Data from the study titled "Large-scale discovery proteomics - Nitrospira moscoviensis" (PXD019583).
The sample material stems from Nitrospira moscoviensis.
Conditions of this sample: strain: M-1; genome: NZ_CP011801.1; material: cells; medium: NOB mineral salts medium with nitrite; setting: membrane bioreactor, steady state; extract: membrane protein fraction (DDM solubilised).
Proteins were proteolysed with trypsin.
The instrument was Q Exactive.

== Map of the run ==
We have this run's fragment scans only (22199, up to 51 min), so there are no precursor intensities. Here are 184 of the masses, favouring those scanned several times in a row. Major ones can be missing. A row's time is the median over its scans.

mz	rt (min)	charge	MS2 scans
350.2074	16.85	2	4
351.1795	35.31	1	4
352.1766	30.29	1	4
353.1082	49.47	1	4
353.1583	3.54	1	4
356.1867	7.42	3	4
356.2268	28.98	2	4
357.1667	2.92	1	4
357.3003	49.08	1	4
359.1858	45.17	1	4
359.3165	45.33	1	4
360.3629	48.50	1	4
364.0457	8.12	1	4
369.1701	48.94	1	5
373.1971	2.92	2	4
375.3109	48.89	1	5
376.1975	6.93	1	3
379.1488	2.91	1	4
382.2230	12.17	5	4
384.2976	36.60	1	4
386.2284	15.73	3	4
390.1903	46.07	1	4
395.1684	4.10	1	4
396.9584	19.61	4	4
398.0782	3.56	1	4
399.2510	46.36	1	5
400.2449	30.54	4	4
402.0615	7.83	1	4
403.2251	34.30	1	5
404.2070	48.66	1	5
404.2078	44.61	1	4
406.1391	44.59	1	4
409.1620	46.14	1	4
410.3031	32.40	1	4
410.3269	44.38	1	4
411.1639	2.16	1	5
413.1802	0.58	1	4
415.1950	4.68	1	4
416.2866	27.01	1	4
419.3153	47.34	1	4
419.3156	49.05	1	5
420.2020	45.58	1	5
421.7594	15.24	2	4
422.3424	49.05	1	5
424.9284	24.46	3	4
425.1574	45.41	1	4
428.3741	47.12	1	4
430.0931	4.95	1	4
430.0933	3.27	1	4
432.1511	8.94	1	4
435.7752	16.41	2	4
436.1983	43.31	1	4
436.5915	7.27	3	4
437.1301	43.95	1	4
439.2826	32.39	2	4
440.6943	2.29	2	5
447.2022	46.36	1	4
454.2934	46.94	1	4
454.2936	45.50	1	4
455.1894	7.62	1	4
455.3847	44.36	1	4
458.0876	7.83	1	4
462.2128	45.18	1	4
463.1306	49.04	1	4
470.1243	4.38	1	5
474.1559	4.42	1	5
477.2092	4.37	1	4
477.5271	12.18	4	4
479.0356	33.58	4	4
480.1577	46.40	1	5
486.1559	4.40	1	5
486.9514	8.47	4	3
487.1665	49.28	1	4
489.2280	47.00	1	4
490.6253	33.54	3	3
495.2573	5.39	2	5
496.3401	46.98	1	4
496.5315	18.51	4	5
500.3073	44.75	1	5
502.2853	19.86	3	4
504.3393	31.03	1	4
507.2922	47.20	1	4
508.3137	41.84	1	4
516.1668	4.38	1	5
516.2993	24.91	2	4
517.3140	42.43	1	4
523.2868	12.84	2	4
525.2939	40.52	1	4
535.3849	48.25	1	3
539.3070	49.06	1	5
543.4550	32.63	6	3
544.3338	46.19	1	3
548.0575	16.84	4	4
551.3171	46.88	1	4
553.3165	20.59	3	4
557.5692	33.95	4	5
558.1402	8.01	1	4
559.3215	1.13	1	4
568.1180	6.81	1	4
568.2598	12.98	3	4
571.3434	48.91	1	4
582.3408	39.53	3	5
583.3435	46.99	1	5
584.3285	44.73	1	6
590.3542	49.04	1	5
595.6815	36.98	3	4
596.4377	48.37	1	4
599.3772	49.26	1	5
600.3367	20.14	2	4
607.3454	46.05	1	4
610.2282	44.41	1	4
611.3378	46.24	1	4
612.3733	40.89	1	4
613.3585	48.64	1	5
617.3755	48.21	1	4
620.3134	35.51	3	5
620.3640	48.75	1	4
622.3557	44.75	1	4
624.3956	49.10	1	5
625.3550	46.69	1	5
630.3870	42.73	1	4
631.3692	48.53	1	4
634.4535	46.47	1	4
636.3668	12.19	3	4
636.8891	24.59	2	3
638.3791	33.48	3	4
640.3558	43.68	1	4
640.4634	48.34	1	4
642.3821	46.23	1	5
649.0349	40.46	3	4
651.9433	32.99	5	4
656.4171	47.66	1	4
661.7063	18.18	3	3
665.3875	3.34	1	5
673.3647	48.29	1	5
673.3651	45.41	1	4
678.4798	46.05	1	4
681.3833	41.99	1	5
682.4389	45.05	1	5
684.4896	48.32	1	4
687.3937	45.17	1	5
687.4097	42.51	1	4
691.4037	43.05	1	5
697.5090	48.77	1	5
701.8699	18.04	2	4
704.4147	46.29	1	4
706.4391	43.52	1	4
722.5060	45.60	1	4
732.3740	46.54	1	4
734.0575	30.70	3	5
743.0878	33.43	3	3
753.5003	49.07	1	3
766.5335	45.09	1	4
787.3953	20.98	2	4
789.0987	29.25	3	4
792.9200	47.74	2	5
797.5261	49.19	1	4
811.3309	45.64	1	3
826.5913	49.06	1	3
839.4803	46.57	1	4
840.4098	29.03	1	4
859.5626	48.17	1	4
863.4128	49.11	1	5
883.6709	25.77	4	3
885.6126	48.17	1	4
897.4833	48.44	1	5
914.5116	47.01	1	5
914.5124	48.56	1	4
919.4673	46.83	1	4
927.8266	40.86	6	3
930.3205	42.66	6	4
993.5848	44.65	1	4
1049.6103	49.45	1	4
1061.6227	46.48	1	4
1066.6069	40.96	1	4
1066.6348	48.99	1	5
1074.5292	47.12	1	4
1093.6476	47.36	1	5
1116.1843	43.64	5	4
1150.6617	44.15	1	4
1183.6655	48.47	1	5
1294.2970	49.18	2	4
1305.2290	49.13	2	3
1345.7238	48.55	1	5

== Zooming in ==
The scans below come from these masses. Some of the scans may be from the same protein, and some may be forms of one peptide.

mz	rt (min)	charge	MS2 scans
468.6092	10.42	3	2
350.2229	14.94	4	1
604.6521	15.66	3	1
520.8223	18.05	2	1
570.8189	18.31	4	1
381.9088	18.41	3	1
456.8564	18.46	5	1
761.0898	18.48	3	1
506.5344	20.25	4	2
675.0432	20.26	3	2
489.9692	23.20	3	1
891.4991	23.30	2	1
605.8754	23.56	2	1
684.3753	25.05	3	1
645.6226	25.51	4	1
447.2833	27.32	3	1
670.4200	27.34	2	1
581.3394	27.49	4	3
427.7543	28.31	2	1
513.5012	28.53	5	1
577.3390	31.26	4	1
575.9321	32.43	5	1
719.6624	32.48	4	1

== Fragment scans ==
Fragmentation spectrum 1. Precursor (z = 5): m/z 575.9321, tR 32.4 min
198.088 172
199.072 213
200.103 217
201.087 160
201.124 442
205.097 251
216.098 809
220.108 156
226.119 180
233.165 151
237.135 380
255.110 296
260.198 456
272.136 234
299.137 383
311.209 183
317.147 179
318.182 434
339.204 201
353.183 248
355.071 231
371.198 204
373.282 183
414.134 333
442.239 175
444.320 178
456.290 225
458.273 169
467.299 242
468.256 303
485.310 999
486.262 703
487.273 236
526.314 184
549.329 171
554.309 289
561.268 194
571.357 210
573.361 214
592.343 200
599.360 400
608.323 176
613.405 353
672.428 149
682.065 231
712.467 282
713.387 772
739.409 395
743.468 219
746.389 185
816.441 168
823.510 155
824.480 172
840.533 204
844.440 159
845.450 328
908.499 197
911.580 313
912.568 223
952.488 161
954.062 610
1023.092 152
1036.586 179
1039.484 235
Marked peaks: b2 at 216.098; y17 2+ at 954.062; y2 at 260.198; GFI internal at 318.182; b3-H2O at 299.137; y18 3+ at 682.065; y7 at 743.468; y5 at 573.361; b2-NH3 at 199.072; y3 at 373.282; b3 at 317.147; y4 at 444.320; b2-H2O at 198.088; b9-NH3 at 952.488; y6 at 672.428
Peptide matches:
#1 TNTVGFIVHPEANRVQIKQAVEALLK (0.90)
From: Large ribosomal subunit protein uL23 (rplW, A0A0K2G9I7)
Probable second peptide in the scan: DRLTINMVDRVLFDSGQAQVKPAGLK (5+, m/z 575.12): b2 at 272.136; y5 at 485.310; y6 at 613.405; y8 at 840.533; b7 at 844.440

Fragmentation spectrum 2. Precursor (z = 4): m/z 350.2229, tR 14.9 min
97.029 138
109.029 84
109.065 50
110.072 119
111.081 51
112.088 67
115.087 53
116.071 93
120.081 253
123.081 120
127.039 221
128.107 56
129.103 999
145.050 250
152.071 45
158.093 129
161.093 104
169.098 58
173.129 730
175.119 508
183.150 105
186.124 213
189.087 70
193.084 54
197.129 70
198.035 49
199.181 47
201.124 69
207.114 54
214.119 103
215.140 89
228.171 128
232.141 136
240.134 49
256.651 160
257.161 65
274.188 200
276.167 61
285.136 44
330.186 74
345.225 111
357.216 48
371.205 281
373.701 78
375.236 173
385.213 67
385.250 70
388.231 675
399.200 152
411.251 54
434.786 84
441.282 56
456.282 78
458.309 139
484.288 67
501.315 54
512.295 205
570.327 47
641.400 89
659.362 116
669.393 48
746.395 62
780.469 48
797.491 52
Marked peaks: y3 at 388.231; y1 at 175.119; y3-NH3 at 371.205; y2 at 274.188; b10 3+ at 375.236; y1-NH3 at 158.093; b2 at 228.171; b4 at 456.282; imm R-NH3 at 112.088; y4-NH3 at 484.288; y2-NH3 at 257.161; KVNV internal at 441.282; y4 at 501.315; b7 at 797.491; KVE internal at 357.216; b7-NH3 at 780.469
Peptide matches:
#1 VKVEKVNVLNVR selected as M+1 (0.98)
From: Large ribosomal subunit protein uL23 (rplW, A0A0K2G9I7)

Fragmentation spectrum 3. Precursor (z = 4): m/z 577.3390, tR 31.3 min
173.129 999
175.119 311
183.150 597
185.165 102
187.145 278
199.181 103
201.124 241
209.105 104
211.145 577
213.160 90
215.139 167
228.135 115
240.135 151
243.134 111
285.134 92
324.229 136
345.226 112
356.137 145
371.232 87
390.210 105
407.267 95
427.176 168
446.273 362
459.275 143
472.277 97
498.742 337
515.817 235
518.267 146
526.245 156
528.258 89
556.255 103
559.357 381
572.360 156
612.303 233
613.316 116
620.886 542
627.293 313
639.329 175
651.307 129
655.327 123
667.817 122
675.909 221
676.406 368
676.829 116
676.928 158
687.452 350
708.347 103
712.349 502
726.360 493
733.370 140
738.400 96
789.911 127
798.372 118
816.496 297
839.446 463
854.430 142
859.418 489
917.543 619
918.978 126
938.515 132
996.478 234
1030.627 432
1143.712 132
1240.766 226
Marked peaks: a2 at 173.129; y8 at 917.543; PL-CO internal at 183.150; PL internal at 211.145; y11 2+ at 620.886; b7 at 726.360; b8 at 839.446; y9 at 1030.627; y5 at 559.357; y12-NH3 2+ at 676.406; y4 at 446.273; y6 at 687.452; b6 at 627.293; y1 at 175.119; y7 at 816.496; LT-CO internal at 187.145; b2 at 201.124; y9 2+ at 515.817; y11 at 1240.766; y12-H2O 2+ at 675.909; SMHA internal at 427.176; LT internal at 215.139; y10 2+ at 572.360; SMH internal at 356.137; y8 2+ at 459.275; PLL internal at 324.229; y10 at 1143.712; b9 at 938.515; VQ internal at 228.135; y3 at 345.226; HA internal at 209.105; b5 at 556.255; b7-H2O at 708.347; VL-CO internal at 185.165; LTEK internal at 472.277; VL internal at 213.160; a5 at 528.258; EKI internal at 371.232
Peptide matches:
#1 SLSMHAVLVQPLLTEKITGLR (0.99)
From: Large ribosomal subunit protein uL23 (rplW, A0A0K2G9I7)
Probable second peptide in the scan: GVVTIKELLEAGVHFGHQTNR (4+, m/z 577.07): y3 at 390.210; y4 at 518.267; y5 at 655.327; y6 at 712.349; y7 at 859.418; y8 at 996.478

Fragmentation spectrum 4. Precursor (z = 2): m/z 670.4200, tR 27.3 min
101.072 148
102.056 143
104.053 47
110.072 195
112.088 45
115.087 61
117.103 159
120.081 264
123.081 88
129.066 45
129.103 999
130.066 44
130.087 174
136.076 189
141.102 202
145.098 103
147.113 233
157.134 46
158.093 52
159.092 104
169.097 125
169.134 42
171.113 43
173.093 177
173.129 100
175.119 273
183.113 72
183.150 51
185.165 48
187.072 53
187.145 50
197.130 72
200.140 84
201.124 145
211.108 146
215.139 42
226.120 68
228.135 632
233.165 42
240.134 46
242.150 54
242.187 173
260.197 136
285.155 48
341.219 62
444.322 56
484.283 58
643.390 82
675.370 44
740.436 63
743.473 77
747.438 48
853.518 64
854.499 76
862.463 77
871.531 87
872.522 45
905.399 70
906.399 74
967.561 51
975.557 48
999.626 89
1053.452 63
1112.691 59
Compared with scan 1, this peptide measures about 1535.80 Da lighter. The peaks in common include scan 1's y2, y4 and y7.
Marked peaks: y1-H2O at 129.103; b2 at 228.135; y1 at 147.113; y1-NH3 at 130.087; y2-H2O at 242.187; imm Q at 101.072; b2-NH3 at 211.108; imm E at 102.056; y2 at 260.197; y9 at 999.626; y8 at 871.531; a2 at 200.140; y7 at 743.473; y8-NH3 at 854.499; y8-H2O at 853.518; b3 at 341.219; b9 2+ at 484.283; y4 at 444.322; b9 at 967.561
Peptide matches:
#1 VQIKQAVEALLK (0.99)
From: Large ribosomal subunit protein uL23 (rplW, A0A0K2G9I7)

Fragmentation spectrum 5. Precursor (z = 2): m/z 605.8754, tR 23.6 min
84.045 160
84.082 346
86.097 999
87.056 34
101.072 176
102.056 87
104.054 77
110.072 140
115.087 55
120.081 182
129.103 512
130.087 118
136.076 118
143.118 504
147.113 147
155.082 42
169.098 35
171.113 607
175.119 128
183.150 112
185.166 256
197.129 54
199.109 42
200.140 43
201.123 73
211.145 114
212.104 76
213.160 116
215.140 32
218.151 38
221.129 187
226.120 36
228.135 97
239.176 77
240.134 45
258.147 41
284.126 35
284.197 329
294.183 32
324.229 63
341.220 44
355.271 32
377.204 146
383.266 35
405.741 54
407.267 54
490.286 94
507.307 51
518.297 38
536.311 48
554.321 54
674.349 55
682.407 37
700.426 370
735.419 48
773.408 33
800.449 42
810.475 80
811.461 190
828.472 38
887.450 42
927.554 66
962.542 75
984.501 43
Marked peaks: imm L/I at 86.097; b2 at 171.113; y1-H2O at 129.103; a2 at 143.118; y6 at 700.426; imm K-NH3 at 84.082; b3 at 284.197; VL-CO internal at 185.166; y7-NH3 at 811.461; imm Q at 101.072; imm E-H2O at 84.045; y1 at 147.113; y3 at 377.204; y1-NH3 at 130.087; VL internal at 213.160; PL internal at 211.145; PL-CO internal at 183.150; VQ internal at 228.135; y4 at 490.286; imm E at 102.056; y7-H2O at 810.475; y8 at 927.554; PLL internal at 324.229; PLLTE internal at 554.321; LT-H2O internal at 197.129; y7-H2O 2+ at 405.741; LVQ internal at 341.220; VQ-CO internal at 200.140; y2-H2O at 258.147; QP internal at 226.120; b4 at 383.266; LT internal at 215.140; a4 at 355.271
Peptide matches:
#1 AVLVQPLLTEK (0.99)
From: Large ribosomal subunit protein uL23 (rplW, A0A0K2G9I7)

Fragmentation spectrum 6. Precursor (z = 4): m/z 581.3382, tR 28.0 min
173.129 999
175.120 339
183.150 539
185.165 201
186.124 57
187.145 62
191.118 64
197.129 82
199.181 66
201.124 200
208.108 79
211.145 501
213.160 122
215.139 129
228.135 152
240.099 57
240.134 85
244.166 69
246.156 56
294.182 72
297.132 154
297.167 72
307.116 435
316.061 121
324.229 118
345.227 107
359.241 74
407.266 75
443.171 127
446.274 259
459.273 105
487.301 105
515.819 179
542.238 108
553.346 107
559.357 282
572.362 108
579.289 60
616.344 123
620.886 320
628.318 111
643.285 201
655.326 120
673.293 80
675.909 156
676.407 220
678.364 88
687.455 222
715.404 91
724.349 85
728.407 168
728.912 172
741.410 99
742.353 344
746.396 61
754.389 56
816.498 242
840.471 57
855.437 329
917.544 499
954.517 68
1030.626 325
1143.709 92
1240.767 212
Relative to scan 3, the neutral mass is about 16.00 Da heavier. Shared peaks include that scan's y8, y8 2+, y9, y9 2+, y10, y10 2+, y11 and y11 2+. Shifted by that mass: scan 3's b6 to 643.285, b7 to 742.353, b8 to 855.437, b9 to 954.517.
Marked peaks: a2 at 173.129; PL-CO internal at 183.150; PL internal at 211.145; y8 at 917.544; b7 at 742.353; y1 at 175.120; b8 at 855.437; y9 at 1030.626; y11 2+ at 620.886; y5 at 559.357; y4 at 446.274; y7 at 816.498; y6 at 687.455; y12-NH3 2+ at 676.407; y11 at 1240.767; VL-CO internal at 185.165; b6 at 643.285; b2 at 201.124; y9 2+ at 515.819; y12-H2O 2+ at 675.909; VQ internal at 228.135; LT internal at 215.139; SM(+15.99)HA internal at 443.171; VL internal at 213.160; PLL internal at 324.229; y10 2+ at 572.362; y3 at 345.227; y8 2+ at 459.273; y10 at 1143.709; b7-CH4SO at 678.364; b7-H2O at 724.349; LT-H2O internal at 197.129; b9 at 954.517; LT-CO internal at 187.145; b6-CH4SO at 579.289
Peptide matches:
#1 SLSM(+15.99)HAVLVQPLLTEKITGLR (0.99)
From: Large ribosomal subunit protein uL23 (rplW, A0A0K2G9I7)

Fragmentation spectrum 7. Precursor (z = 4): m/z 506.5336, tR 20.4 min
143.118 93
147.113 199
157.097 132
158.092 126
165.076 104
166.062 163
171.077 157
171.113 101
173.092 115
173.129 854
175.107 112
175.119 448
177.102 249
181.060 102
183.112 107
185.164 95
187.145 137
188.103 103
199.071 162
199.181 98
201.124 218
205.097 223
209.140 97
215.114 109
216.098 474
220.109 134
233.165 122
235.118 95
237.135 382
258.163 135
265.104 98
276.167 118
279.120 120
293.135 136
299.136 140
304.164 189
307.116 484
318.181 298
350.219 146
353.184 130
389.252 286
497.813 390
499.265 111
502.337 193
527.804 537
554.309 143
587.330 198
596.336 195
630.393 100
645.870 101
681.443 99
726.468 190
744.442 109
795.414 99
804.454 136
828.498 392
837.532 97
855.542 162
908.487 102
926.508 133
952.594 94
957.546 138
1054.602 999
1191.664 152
Marked peaks: y9 at 1054.602; y9 2+ at 527.804; b2 at 216.098; y7 at 828.498; GFI internal at 318.181; y1 at 147.113; y10-H2O 2+ at 587.330; y10 2+ at 596.336; VGF internal at 304.164; b2-NH3 at 199.071; y10 at 1191.664; IVH internal at 350.219; b3-H2O at 299.136; y8 at 957.546; y14 2+ at 804.454; a2 at 188.103; y11 2+ at 645.870
Peptide matches:
#1 TNTVGFIVHPEANRVQIK (0.90)
From: Large ribosomal subunit protein uL23 (rplW, A0A0K2G9I7)

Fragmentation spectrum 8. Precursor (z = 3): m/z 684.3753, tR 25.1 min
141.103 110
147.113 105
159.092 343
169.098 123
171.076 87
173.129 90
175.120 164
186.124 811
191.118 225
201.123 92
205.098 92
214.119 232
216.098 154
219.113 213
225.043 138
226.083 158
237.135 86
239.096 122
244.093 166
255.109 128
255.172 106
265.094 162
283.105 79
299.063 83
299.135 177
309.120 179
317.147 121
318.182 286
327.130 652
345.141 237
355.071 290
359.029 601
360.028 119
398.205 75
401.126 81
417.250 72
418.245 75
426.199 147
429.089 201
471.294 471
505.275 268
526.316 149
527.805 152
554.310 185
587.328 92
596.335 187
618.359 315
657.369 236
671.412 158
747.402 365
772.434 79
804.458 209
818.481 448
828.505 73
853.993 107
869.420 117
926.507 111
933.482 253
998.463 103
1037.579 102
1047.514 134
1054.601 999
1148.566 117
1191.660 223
Marked peaks: y9 at 1054.601; b3-H2O at 327.130; GFI internal at 318.182; b3 at 345.141; y10 at 1191.660; y14 2+ at 804.458; y10 2+ at 596.335; b2 at 244.093; b2-H2O at 226.083; a2 at 216.098; y9 2+ at 527.805; b4-H2O at 426.199; a3 at 317.147; y15 2+ at 853.993; y1 at 147.113; y9-NH3 at 1037.579; y10-H2O 2+ at 587.328; y7 at 828.505; VGFI internal at 417.250
Peptide matches:
#1 (+27.99)-TNTVGFIVHPEANRVQIK (0.40)
#2 none of these (0.60)
From: Large ribosomal subunit protein uL23 (rplW, A0A0K2G9I7), if the peptide is right

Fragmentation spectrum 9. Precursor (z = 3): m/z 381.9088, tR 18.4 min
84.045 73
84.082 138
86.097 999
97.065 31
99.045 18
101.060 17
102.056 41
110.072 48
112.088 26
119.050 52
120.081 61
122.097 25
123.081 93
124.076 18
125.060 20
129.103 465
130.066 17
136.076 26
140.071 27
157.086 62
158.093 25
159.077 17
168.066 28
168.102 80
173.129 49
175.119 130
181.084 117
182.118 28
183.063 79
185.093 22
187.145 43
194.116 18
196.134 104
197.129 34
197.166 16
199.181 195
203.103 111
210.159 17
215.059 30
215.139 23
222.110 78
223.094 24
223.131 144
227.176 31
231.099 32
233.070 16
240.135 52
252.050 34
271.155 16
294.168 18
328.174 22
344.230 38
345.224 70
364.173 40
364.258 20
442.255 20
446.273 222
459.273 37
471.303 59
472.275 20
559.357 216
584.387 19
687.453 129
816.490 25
Against scan 3, this peptide measures about 1162.62 Da lighter. The peaks in common include that scan's y1, y3, y4, y5, y6, y7 and y8 2+.
Marked peaks: imm L/I at 86.097; y4 at 446.273; y5 at 559.357; a2 at 199.181; imm K-NH3 at 84.082; y1 at 175.119; y6 at 687.453; TE-CO internal at 203.103; imm E-H2O at 84.045; y3 at 345.224; LT-CO internal at 187.145; imm E at 102.056; y6 2+ at 344.230; y8 2+ at 459.273; LT-H2O internal at 197.129; TE internal at 231.099; b2 at 227.176; imm R-NH3 at 112.088; y7 at 816.490; y1-NH3 at 158.093; LT internal at 215.139; LTEK internal at 472.275; TG internal at 159.077
Peptide matches:
#1 LLTEKITGLR (0.99)
From: Large ribosomal subunit protein uL23 (rplW, A0A0K2G9I7)

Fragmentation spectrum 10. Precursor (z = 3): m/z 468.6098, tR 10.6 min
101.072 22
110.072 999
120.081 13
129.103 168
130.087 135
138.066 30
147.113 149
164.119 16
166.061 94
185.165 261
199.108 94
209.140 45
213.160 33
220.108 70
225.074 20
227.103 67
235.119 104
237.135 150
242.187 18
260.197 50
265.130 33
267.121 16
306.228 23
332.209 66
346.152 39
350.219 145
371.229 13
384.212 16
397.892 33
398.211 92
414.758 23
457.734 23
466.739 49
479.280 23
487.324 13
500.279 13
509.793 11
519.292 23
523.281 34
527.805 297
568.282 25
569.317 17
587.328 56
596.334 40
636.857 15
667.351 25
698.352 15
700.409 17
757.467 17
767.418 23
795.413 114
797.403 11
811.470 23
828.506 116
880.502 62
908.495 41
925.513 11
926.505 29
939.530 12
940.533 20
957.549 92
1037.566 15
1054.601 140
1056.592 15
Against scan 7, the neutral mass is about 619.30 Da lighter. The peaks in common include that scan's y1, y7, y8, y9, y9 2+ and y10 2+.
Marked peaks: imm H at 110.072; y9 2+ at 527.805; a2 at 185.165; y1-H2O at 129.103; VH internal at 237.135; y1 at 147.113; b3 at 350.219; y9 at 1054.601; y1-NH3 at 130.087; y7 at 828.506; HP internal at 235.119; PE-CO internal at 199.108; y8 at 957.549; PE internal at 227.103; b3-H2O at 332.209; y10-H2O 2+ at 587.328; y2 at 260.197; VH-CO internal at 209.140; y10 2+ at 596.334; y10 3+ at 397.892; b2 at 213.160; PEANR internal at 568.282; PEANRV internal at 667.351; y9-NH3 2+ at 519.292; y8 2+ at 479.280; y7 2+ at 414.758; imm Q at 101.072; y2-H2O at 242.187; y6 at 757.467; y11-H2O 2+ at 636.857; y9-NH3 at 1037.566; y4 at 487.324; y3-NH3 at 371.229; y8-H2O at 939.530
Peptide matches:
#1 IVHPEANRVQIK (0.99)
From: Large ribosomal subunit protein uL23 (rplW, A0A0K2G9I7)

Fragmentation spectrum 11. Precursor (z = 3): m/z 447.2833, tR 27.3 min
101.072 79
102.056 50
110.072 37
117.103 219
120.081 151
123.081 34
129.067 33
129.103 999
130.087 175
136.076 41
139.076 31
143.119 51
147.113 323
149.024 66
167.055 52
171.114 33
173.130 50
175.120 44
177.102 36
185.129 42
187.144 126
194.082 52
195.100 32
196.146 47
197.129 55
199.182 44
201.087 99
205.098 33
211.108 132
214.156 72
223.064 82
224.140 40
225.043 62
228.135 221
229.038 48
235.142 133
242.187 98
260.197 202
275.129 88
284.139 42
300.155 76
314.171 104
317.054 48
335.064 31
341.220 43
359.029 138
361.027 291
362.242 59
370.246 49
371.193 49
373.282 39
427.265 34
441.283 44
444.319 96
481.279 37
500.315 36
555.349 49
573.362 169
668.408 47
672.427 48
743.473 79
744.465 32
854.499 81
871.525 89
Same neutral mass as scan 4, in a different charge state and at about the same time. Recurring here: that scan's b2, b3, y1, y2, y4, y7 and y8.
Marked peaks: y1-H2O at 129.103; y1 at 147.113; b2 at 228.135; y2 at 260.197; y1-NH3 at 130.087; y5 at 573.362; b2-NH3 at 211.108; y3 2+ at 187.144; EAL internal at 314.171; y2-H2O at 242.187; y4 at 444.319; y8 at 871.525; y8-NH3 at 854.499; y7 at 743.473; imm Q at 101.072; AVE internal at 300.155; imm E at 102.056; QIK internal at 370.246; AVEA internal at 371.193; y5-H2O at 555.349; y6 at 672.427; b6 at 668.408; prec-H2O 3+ at 441.283; b3 at 341.220; y3 at 373.282; y9 2+ at 500.315; y8-H2O 2+ at 427.265
Peptide matches:
#1 VQIKQAVEALLK (0.99)
From: Large ribosomal subunit protein uL23 (rplW, A0A0K2G9I7)

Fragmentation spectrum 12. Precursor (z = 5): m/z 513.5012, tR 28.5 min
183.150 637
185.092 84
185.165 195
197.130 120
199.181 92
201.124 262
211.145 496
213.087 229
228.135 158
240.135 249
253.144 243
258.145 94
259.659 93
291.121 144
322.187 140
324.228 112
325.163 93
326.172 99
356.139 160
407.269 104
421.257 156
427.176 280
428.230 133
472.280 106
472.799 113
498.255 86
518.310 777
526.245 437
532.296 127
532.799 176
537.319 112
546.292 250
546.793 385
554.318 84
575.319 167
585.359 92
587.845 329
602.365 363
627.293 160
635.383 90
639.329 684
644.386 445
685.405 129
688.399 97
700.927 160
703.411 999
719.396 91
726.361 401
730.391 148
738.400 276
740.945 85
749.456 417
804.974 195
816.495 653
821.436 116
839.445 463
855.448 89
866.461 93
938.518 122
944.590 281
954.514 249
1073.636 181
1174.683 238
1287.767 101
Compared with scan 3, the neutral mass is about 257.14 Da heavier. Shared peaks include scan 3's b2, b6, b7, b8 and b9. Shifted by that mass: that scan's y3 to 602.365 (y5 here), y4 to 703.411 (y6 here), y5 to 816.495 (y7 here), y6 to 944.590 (y8 here), y7 to 1073.636 (y9 here).
Marked peaks: y6 at 703.411; y7 at 816.495; PL-CO internal at 183.150; PL internal at 211.145; b8 at 839.445; y11 2+ at 644.386; y13 2+ at 749.456; b7 at 726.361; y5 at 602.365; y10 2+ at 587.845; y8 at 944.590; SMHA internal at 427.176; b2 at 201.124; y10 at 1174.683; y14-NH3 2+ at 804.974; y9 at 1073.636; b6 at 627.293; SMH internal at 356.139; y12 2+ at 700.927; VQ internal at 228.135; HAVL internal at 421.257; y6-H2O at 685.405; b9 at 938.518; b8-H2O at 821.436; y8 2+ at 472.799; PLL internal at 324.228; y9 2+ at 537.319; LTEK internal at 472.280; y11 at 1287.767; y2-H2O at 258.145; y11-H2O 2+ at 635.383; y13-NH3 2+ at 740.945; PLLTE internal at 554.318
Peptide matches:
#1 SLSMHAVLVQPLLTEKITGLREK (0.99)
From: Large ribosomal subunit protein uL23 (rplW, A0A0K2G9I7)

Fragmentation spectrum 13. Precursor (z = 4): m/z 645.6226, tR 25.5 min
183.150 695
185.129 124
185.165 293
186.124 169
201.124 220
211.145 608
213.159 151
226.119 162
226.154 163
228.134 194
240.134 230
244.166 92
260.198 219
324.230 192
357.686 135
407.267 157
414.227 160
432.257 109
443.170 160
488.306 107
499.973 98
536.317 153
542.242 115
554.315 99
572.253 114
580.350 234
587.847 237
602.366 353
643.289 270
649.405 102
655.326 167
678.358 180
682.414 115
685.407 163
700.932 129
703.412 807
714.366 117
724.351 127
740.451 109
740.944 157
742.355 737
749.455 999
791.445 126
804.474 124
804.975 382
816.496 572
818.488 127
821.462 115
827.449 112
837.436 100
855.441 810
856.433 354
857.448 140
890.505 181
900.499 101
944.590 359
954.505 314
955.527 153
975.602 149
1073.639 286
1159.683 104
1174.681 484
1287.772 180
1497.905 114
Relative to scan 12, the neutral mass is about 15.99 Da heavier. The peaks in common include scan 12's y7, y8, y9, y10, y10 2+, y11, y12 2+ and y13 2+. Shifted by that mass: that scan's b6 to 643.289, b7 to 742.355, b8 to 855.441, b9 to 954.505.
Marked peaks: y13 2+ at 749.455; b8 at 855.441; y6 at 703.412; b7 at 742.355; PL-CO internal at 183.150; PL internal at 211.145; y7 at 816.496; y10 at 1174.681; y14-NH3 2+ at 804.975; y8 at 944.590; y5 at 602.366; b9 at 954.505; VL-CO internal at 185.165; y9 at 1073.639; b6 at 643.289; y10 2+ at 587.847; b2 at 201.124; VQ internal at 228.134; PLL internal at 324.230; b7-CH4SO at 678.358; y11 at 1287.772; y6-H2O at 685.407; QP internal at 226.119; SM(+15.99)HA internal at 443.170; y13-NH3 2+ at 740.944; VL internal at 213.159; y12 2+ at 700.932; b7-H2O at 724.351; b8-CH4SO at 791.445; y14-H2O 2+ at 804.474; a7 at 714.366; PLLTEK internal at 682.414; y13 at 1497.905; b5 at 572.253; a8 at 827.449; y3 at 432.257; y13-H2O 2+ at 740.451; b8-H2O at 837.436; y13 3+ at 499.973
Peptide matches:
#1 SLSM(+15.99)HAVLVQPLLTEKITGLREK (0.99)
From: Large ribosomal subunit protein uL23 (rplW, A0A0K2G9I7)

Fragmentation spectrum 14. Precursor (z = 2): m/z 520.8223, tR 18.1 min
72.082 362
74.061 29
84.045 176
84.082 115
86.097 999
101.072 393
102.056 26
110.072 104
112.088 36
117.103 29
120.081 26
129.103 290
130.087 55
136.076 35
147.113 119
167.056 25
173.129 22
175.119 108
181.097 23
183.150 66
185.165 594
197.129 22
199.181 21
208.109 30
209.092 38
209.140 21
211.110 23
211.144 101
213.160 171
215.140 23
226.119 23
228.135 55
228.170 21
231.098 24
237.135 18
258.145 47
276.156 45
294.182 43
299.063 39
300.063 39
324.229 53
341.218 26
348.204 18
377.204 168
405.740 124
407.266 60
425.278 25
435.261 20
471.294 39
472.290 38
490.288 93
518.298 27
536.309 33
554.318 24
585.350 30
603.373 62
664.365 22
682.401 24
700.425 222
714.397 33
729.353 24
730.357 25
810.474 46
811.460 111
Against scan 5, the neutral mass is about 170.11 Da lighter. Shared peaks include scan 5's y1, y3, y4 and y6. Moved by the same mass: that scan's b4 to 213.160 (b2 here).
Marked peaks: imm L/I at 86.097; a2 at 185.165; imm Q at 101.072; imm V at 72.082; y1-H2O at 129.103; y6 at 700.425; imm E-H2O at 84.045; b2 at 213.160; y3 at 377.204; y7-H2O 2+ at 405.740; y1 at 147.113; imm K-NH3 at 84.082; y7-NH3 at 811.460; PL internal at 211.144; y4 at 490.288; PL-CO internal at 183.150; y5 at 603.373; VQ internal at 228.135; y1-NH3 at 130.087; PLL internal at 324.229; y2-H2O at 258.145; y7-H2O at 810.474; y2 at 276.156; imm T at 74.061; imm E at 102.056; b3 at 341.218; PLLT internal at 425.278; PLLTE internal at 554.318; TE internal at 231.098; LT internal at 215.140; QP internal at 226.119; LT-H2O internal at 197.129; y4-NH3 2+ at 237.135
Peptide matches:
#1 LVQPLLTEK (0.99)
From: Large ribosomal subunit protein uL23 (rplW, A0A0K2G9I7)

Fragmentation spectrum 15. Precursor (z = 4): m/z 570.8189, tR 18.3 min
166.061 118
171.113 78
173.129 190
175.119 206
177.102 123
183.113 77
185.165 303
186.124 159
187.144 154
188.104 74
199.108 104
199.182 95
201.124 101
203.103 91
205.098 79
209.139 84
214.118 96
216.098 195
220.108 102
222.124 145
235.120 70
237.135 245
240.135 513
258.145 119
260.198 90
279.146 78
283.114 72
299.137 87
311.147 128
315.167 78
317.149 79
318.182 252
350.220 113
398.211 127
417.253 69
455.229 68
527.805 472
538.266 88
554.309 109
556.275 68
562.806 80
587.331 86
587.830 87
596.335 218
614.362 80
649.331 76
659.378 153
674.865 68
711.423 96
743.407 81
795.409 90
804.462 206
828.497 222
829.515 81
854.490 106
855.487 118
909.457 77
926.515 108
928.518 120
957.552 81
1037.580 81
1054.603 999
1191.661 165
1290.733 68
Compared with scan 7, the neutral mass is about 257.14 Da heavier. Recurring here: scan 7's y8, y9, y9 2+, y10, y10 2+ and y14 2+.
Marked peaks: y9 at 1054.603; b2-H2O at 240.135; y9 2+ at 527.805; GFI internal at 318.182; y10 2+ at 596.335; y14 2+ at 804.462; y10 at 1191.661; b2 at 258.145; IVH internal at 350.220; y2 at 260.198; TNT-H2O internal at 299.137; y10-H2O 2+ 13C at 587.830; y10-H2O 2+ at 587.331; y8 at 957.552; y9-NH3 at 1037.580; TNT internal at 317.149; NTV internal at 315.167; VGFI internal at 417.253; b4-H2O at 455.229; b5-H2O at 556.275; y11 at 1290.733
Peptide matches:
#1 EKTNTVGFIVHPEANRVQIK (0.90)
From: Large ribosomal subunit protein uL23 (rplW, A0A0K2G9I7)

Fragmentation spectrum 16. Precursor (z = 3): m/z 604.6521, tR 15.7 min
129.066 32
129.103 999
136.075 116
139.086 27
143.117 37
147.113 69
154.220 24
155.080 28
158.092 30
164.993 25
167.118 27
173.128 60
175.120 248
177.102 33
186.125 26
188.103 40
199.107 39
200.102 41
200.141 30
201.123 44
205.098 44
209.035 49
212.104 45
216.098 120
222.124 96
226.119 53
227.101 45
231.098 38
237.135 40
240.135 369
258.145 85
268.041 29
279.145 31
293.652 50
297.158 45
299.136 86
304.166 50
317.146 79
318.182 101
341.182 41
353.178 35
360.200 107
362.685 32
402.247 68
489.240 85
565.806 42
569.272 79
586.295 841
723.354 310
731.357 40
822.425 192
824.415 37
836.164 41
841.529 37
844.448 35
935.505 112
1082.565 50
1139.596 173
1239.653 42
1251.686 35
Against scan 15, this peptide measures about 468.31 Da lighter. Recurring here: that scan's b2. Moved by the same mass, divided by the ion's charge: scan 15's y8 to 489.240 (y4 here), y9 to 586.295 (y5 here), y9 2+ to 293.652 (y5 2+ here), y10 to 723.354 (y6 here), y11 to 822.425 (y7 here).
Marked peaks: y5 at 586.295; b2-H2O at 240.135; y6 at 723.354; y1 at 175.120; y7 at 822.425; y10 at 1139.596; TN internal at 216.098; y8 at 935.505; y3 at 360.200; GFI internal at 318.182; TNT-H2O internal at 299.136; b2 at 258.145; y4 at 489.240; y5-NH3 at 569.272; TNT internal at 317.146; TV-CO internal at 173.128; y9 at 1082.565; VGF internal at 304.166; y5 2+ at 293.652; PE internal at 227.101; GF internal at 205.098; TV internal at 201.123; b3-H2O at 341.182; TN-CO internal at 188.103; VH internal at 237.135; PE-CO internal at 199.107; y6-H2O 2+ at 353.178; GF-CO internal at 177.102; y1-NH3 at 158.092
Peptide matches:
#1 EKTNTVGFIVHPEANR (0.99)
From: Large ribosomal subunit protein uL23 (rplW, A0A0K2G9I7)

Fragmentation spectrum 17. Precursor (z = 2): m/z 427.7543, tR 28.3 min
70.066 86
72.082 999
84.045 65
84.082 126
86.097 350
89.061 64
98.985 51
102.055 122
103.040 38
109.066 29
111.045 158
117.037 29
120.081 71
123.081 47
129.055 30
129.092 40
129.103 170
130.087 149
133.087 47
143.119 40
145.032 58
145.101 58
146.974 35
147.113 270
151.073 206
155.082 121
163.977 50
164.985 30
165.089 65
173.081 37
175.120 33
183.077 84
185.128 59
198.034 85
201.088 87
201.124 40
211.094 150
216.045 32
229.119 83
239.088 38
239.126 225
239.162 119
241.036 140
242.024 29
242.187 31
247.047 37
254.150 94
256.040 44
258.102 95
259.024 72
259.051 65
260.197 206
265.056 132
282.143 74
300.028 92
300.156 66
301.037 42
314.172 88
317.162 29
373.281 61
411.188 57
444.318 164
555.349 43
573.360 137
Against scan 4, the neutral mass is about 485.33 Da lighter. Shared peaks include that scan's y1, y2 and y4.
Marked peaks: imm V at 72.082; imm L/I at 86.097; y1 at 147.113; y2 at 260.197; y1-H2O at 129.103; y4 at 444.318; y1-NH3 at 130.087; y5 at 573.360; imm K-NH3 at 84.082; imm E at 102.055; a2 at 155.082; a3 at 254.150; EAL internal at 314.172; EA internal at 201.088; b2 at 183.077; VE internal at 229.119; b3 at 282.143; AVE internal at 300.156; a1 at 84.045; y3 at 373.281; AL internal at 185.128; b4 at 411.188; y5-H2O at 555.349; VE-CO internal at 201.124; y2-H2O at 242.187
Peptide matches:
#1 (-17.03)-QAVEALLK (0.99)
From: Large ribosomal subunit protein uL23 (rplW, A0A0K2G9I7)

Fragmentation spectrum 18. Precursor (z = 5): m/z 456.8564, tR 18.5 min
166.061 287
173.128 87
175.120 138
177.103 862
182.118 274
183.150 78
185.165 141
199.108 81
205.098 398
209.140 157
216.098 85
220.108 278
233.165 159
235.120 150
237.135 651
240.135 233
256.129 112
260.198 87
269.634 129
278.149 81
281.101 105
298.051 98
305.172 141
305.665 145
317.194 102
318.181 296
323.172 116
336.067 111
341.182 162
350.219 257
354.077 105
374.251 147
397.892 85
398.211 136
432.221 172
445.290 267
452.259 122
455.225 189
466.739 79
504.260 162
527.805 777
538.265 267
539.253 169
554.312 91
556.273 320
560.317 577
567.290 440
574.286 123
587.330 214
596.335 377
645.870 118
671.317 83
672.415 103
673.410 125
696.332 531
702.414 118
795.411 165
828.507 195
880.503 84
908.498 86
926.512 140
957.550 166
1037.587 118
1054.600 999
The same neutral mass as scan 15, in a different charge state and at about the same time. Recurring here: scan 15's y2, y8, y9, y9 2+ and y10 2+.
Marked peaks: y9 at 1054.600; y9 2+ at 527.805; y10 2+ at 596.335; b5-H2O at 556.273; GFI internal at 318.181; IVH internal at 350.219; b2-H2O at 240.135; y10-H2O 2+ at 587.330; y7 at 828.507; b4-H2O at 455.225; y8 at 957.550; b3-H2O at 341.182; b5 at 574.286; y11 2+ at 645.870; y12 2+ at 702.414; y2 at 260.198; y10 3+ at 397.892
Peptide matches:
#1 EKTNTVGFIVHPEANRVQIK (0.90)
From: Large ribosomal subunit protein uL23 (rplW, A0A0K2G9I7)

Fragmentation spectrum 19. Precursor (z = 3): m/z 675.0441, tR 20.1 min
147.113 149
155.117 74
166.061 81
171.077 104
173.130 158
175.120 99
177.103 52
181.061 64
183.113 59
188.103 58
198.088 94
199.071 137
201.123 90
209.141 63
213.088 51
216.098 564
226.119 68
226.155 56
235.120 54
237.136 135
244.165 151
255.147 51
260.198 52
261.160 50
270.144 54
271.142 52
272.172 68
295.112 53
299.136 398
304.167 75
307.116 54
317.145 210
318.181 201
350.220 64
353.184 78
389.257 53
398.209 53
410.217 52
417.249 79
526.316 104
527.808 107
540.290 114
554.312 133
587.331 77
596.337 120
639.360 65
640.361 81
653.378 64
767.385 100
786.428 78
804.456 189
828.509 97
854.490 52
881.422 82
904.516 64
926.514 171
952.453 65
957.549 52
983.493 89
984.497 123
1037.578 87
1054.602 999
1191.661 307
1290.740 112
Same neutral mass as scan 7, at another charge and at about the same time. The peaks in common include scan 7's y1, y7, y8, y9, y9 2+, y10, y10 2+ and y14 2+.
Marked peaks: y9 at 1054.602; b2 at 216.098; b3-H2O at 299.136; y10 at 1191.661; b3 at 317.145; GFI internal at 318.181; y14 2+ at 804.456; TV-CO internal at 173.130; y4 2+ at 244.165; y1 at 147.113; b2-NH3 at 199.071; VH internal at 237.136; y10 2+ at 596.337; y11 at 1290.740; y9 2+ at 527.808; y7 at 828.509; b2-H2O at 198.088; TV internal at 201.123; y9-NH3 at 1037.578; VGFI internal at 417.249; y10-H2O 2+ at 587.331; VGF internal at 304.167; y16 2+ at 904.516; IVH internal at 350.220; VH-CO internal at 209.141; TV-H2O internal at 183.113; a2 at 188.103; HP internal at 235.120; b4-H2O at 398.209; y8 at 957.549; y2 at 260.198; FI internal at 261.160
Peptide matches:
#1 TNTVGFIVHPEANRVQIK (0.99)
From: Large ribosomal subunit protein uL23 (rplW, A0A0K2G9I7)

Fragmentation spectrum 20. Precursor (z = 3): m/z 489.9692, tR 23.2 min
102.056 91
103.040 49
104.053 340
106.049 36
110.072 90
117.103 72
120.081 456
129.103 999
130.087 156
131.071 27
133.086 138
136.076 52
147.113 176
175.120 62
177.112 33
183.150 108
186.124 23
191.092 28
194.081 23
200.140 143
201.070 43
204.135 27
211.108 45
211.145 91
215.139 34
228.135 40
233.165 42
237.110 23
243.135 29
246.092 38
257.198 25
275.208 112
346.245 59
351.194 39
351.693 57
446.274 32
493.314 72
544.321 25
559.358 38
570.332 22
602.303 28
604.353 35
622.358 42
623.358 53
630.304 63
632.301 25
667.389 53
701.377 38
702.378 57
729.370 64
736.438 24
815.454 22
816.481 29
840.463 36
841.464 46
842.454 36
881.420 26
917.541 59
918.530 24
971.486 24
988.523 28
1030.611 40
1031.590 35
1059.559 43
Against scan 9, the neutral mass is about 324.18 Da heavier. The peaks in common include scan 9's y1, y4, y5 and y7.
Marked peaks: a2 at 200.140; imm E at 102.056; y1 at 175.120; y8 at 917.541; b2-NH3 at 211.108; b2 at 228.135; y9 at 1030.611; y5 at 559.358; y4 at 446.274; y7 at 816.481
Peptide matches:
#1 VQPLLTEKITGLR (0.85)
#2 none of these (0.15)
From: Large ribosomal subunit protein uL23 (rplW, A0A0K2G9I7)

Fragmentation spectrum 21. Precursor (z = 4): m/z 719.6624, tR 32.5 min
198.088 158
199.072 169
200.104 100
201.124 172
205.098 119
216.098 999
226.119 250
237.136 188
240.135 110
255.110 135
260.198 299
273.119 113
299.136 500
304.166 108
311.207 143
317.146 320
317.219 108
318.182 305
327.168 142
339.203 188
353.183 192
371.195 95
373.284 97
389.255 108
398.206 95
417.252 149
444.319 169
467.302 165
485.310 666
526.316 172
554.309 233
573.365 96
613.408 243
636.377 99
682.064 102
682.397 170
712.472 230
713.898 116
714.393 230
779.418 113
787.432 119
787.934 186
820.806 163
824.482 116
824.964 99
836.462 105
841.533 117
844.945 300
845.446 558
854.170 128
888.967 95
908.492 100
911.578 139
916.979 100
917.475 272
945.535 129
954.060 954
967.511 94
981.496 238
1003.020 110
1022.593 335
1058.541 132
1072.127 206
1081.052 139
Same neutral mass as scan 1, at another charge and at about the same time. Recurring here: scan 1's b2, b3, y2, y3, y4, y5, y17 2+ and y18 3+.
Marked peaks: b2 at 216.098; y17 2+ at 954.060; b3-H2O at 299.136; y18 2+ at 1022.593; b3 at 317.146; GFI internal at 318.182; y2 at 260.198; y19 2+ at 1072.127; y18 3+ 13C at 682.397; y4 at 444.319; b2-NH3 at 199.072; y22 3+ at 820.806; b2-H2O at 198.088; VGFI internal at 417.252; VGF internal at 304.166; y18 3+ at 682.064; y17 3+ at 636.377; y3 at 373.284; y5 at 573.365; AVEA internal at 371.195; b4-H2O at 398.206
Peptide matches:
#1 TNTVGFIVHPEANRVQIKQAVEALLK (0.90)
From: Large ribosomal subunit protein uL23 (rplW, A0A0K2G9I7)
Probable second peptide in the scan: DRLTINMVDRVLFDSGQAQVKPAGLK (4+, m/z 718.65): y3 at 317.219; y5 at 485.310; y6 at 613.408; y7 at 712.472; b9 at 1058.541

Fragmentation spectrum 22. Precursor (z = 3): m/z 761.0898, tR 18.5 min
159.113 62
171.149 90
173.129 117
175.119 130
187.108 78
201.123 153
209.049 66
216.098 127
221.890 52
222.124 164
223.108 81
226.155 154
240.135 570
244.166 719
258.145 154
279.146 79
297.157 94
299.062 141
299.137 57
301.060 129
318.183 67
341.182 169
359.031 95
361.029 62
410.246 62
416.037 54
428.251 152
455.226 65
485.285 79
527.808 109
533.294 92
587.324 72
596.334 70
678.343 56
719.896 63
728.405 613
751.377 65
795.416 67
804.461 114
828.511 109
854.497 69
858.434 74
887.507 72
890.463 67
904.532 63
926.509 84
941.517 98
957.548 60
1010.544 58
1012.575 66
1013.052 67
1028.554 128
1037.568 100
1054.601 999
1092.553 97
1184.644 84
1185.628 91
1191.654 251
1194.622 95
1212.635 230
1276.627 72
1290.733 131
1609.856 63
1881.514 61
Marked peaks: y9 at 1054.601; y4 2+ at 244.166; b2-H2O at 240.135; y10 at 1191.654; b3-H2O at 341.182; b2 at 258.145; TV internal at 201.123; y11 at 1290.733; TN internal at 216.098; TV-CO internal at 173.129; y14 2+ at 804.461; y9 2+ at 527.808; y7 at 828.511; y9-NH3 at 1037.568; y10-H2O 2+ at 587.324; y10 2+ at 596.334; GFI internal at 318.183; b4-H2O at 455.226; y8 at 957.548
Peptide matches:
#1 EKTNTVGFIVHPEANRVQIK selected as M+1 (0.90)
From: Large ribosomal subunit protein uL23 (rplW, A0A0K2G9I7)

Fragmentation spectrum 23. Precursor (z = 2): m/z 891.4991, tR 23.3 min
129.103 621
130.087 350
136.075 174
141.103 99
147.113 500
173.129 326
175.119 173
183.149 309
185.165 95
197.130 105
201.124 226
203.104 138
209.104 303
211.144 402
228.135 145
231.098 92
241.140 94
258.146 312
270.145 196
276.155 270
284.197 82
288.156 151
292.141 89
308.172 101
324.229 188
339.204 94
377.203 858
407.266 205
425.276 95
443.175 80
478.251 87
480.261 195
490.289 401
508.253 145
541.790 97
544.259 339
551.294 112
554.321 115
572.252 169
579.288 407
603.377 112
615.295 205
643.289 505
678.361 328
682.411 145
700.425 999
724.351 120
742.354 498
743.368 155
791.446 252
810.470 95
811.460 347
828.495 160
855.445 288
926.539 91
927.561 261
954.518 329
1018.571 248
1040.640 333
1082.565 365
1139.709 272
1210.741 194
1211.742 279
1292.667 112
Compared with scan 6, the neutral mass is about 540.34 Da lighter. Recurring here: scan 6's b2, b6, b7, b8 and b9. Moved by the same mass: that scan's y6 to 147.113 (y1 here), y7 to 276.155 (y2 here), y8 to 377.203 (y3 here), y9 to 490.289 (y4 here), y10 to 603.377 (y5 here).
Marked peaks: y6 at 700.425; y3 at 377.203; y1-H2O at 129.103; b6 at 643.289; y1 at 147.113; b7 at 742.354; b6-CH4SO at 579.288; PL internal at 211.144; y4 at 490.289; b10 at 1082.565; y1-NH3 at 130.087; y7-NH3 at 811.460; a5 at 544.259; y9 at 1040.640; b9 at 954.518; b7-CH4SO at 678.361; a2 at 173.129; y2-H2O at 258.146; PL-CO internal at 183.149; HA internal at 209.104; b8 at 855.445; y11 13C at 1211.742; y10 at 1139.709; y2 at 276.155; y8 at 927.561; y14 2+ at 791.446; b10-CH4SO at 1018.571; b2 at 201.124; a6 at 615.295; b3-H2O at 270.145; y11 at 1210.741; PLL internal at 324.229; b5 at 572.252; y7 at 828.495; b3 at 288.156; b5-CH4SO at 508.253; VQ internal at 228.135; y6-H2O at 682.411; TE-CO internal at 203.104; b7-H2O at 724.351; PLLTE internal at 554.321; y5 at 603.377; HAV internal at 308.172; b10 2+ at 541.790; y7-H2O at 810.470; PLLT internal at 425.276; QPL internal at 339.204; TE internal at 231.098; AVL internal at 284.197; SM(+15.99)HA internal at 443.175
Peptide matches:
#1 SLSM(+15.99)HAVLVQPLLTEK (0.99)
From: Large ribosomal subunit protein uL23 (rplW, A0A0K2G9I7)

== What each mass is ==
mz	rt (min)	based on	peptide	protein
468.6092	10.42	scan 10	IVHPEANRVQIK	rplW
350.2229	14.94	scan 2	VKVEKVNVLNVR selected as M+1	rplW
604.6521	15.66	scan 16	EKTNTVGFIVHPEANR	rplW
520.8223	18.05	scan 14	LVQPLLTEK	rplW
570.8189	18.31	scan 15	EKTNTVGFIVHPEANRVQIK	rplW
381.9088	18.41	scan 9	LLTEKITGLR	rplW
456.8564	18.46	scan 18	EKTNTVGFIVHPEANRVQIK	rplW
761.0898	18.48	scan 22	EKTNTVGFIVHPEANRVQIK selected as M+1	rplW
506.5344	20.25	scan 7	TNTVGFIVHPEANRVQIK	rplW
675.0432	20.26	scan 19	TNTVGFIVHPEANRVQIK	rplW
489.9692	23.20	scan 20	VQPLLTEKITGLR	rplW
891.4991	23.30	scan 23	SLSM(+15.99)HAVLVQPLLTEK	rplW
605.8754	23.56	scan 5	AVLVQPLLTEK	rplW
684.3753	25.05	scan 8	(+27.99)-TNTVGFIVHPEANRVQIK (only a guess)	rplW, if the peptide is right
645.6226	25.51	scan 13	SLSM(+15.99)HAVLVQPLLTEKITGLREK	rplW
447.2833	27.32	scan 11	VQIKQAVEALLK	rplW
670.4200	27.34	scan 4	VQIKQAVEALLK	rplW
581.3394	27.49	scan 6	SLSM(+15.99)HAVLVQPLLTEKITGLR	rplW
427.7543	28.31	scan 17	(-17.03)-QAVEALLK	rplW
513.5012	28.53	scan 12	SLSMHAVLVQPLLTEKITGLREK	rplW
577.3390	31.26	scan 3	SLSMHAVLVQPLLTEKITGLR	rplW
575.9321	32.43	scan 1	TNTVGFIVHPEANRVQIKQAVEALLK	rplW
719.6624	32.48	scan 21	TNTVGFIVHPEANRVQIKQAVEALLK	rplW

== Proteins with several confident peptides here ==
- Scans 1, 2, 3, 4, 5, 6, 7, 9, 10, 11, 12, 13, 14, 15, 16, 17, 18, 19, 20, 21, 22 and 23: 15 peptides of Large ribosomal subunit protein uL23 (rplW, A0A0K2G9I7). These scans cover residues 2-62 of its 97 residues. Scan 8 may belong here too.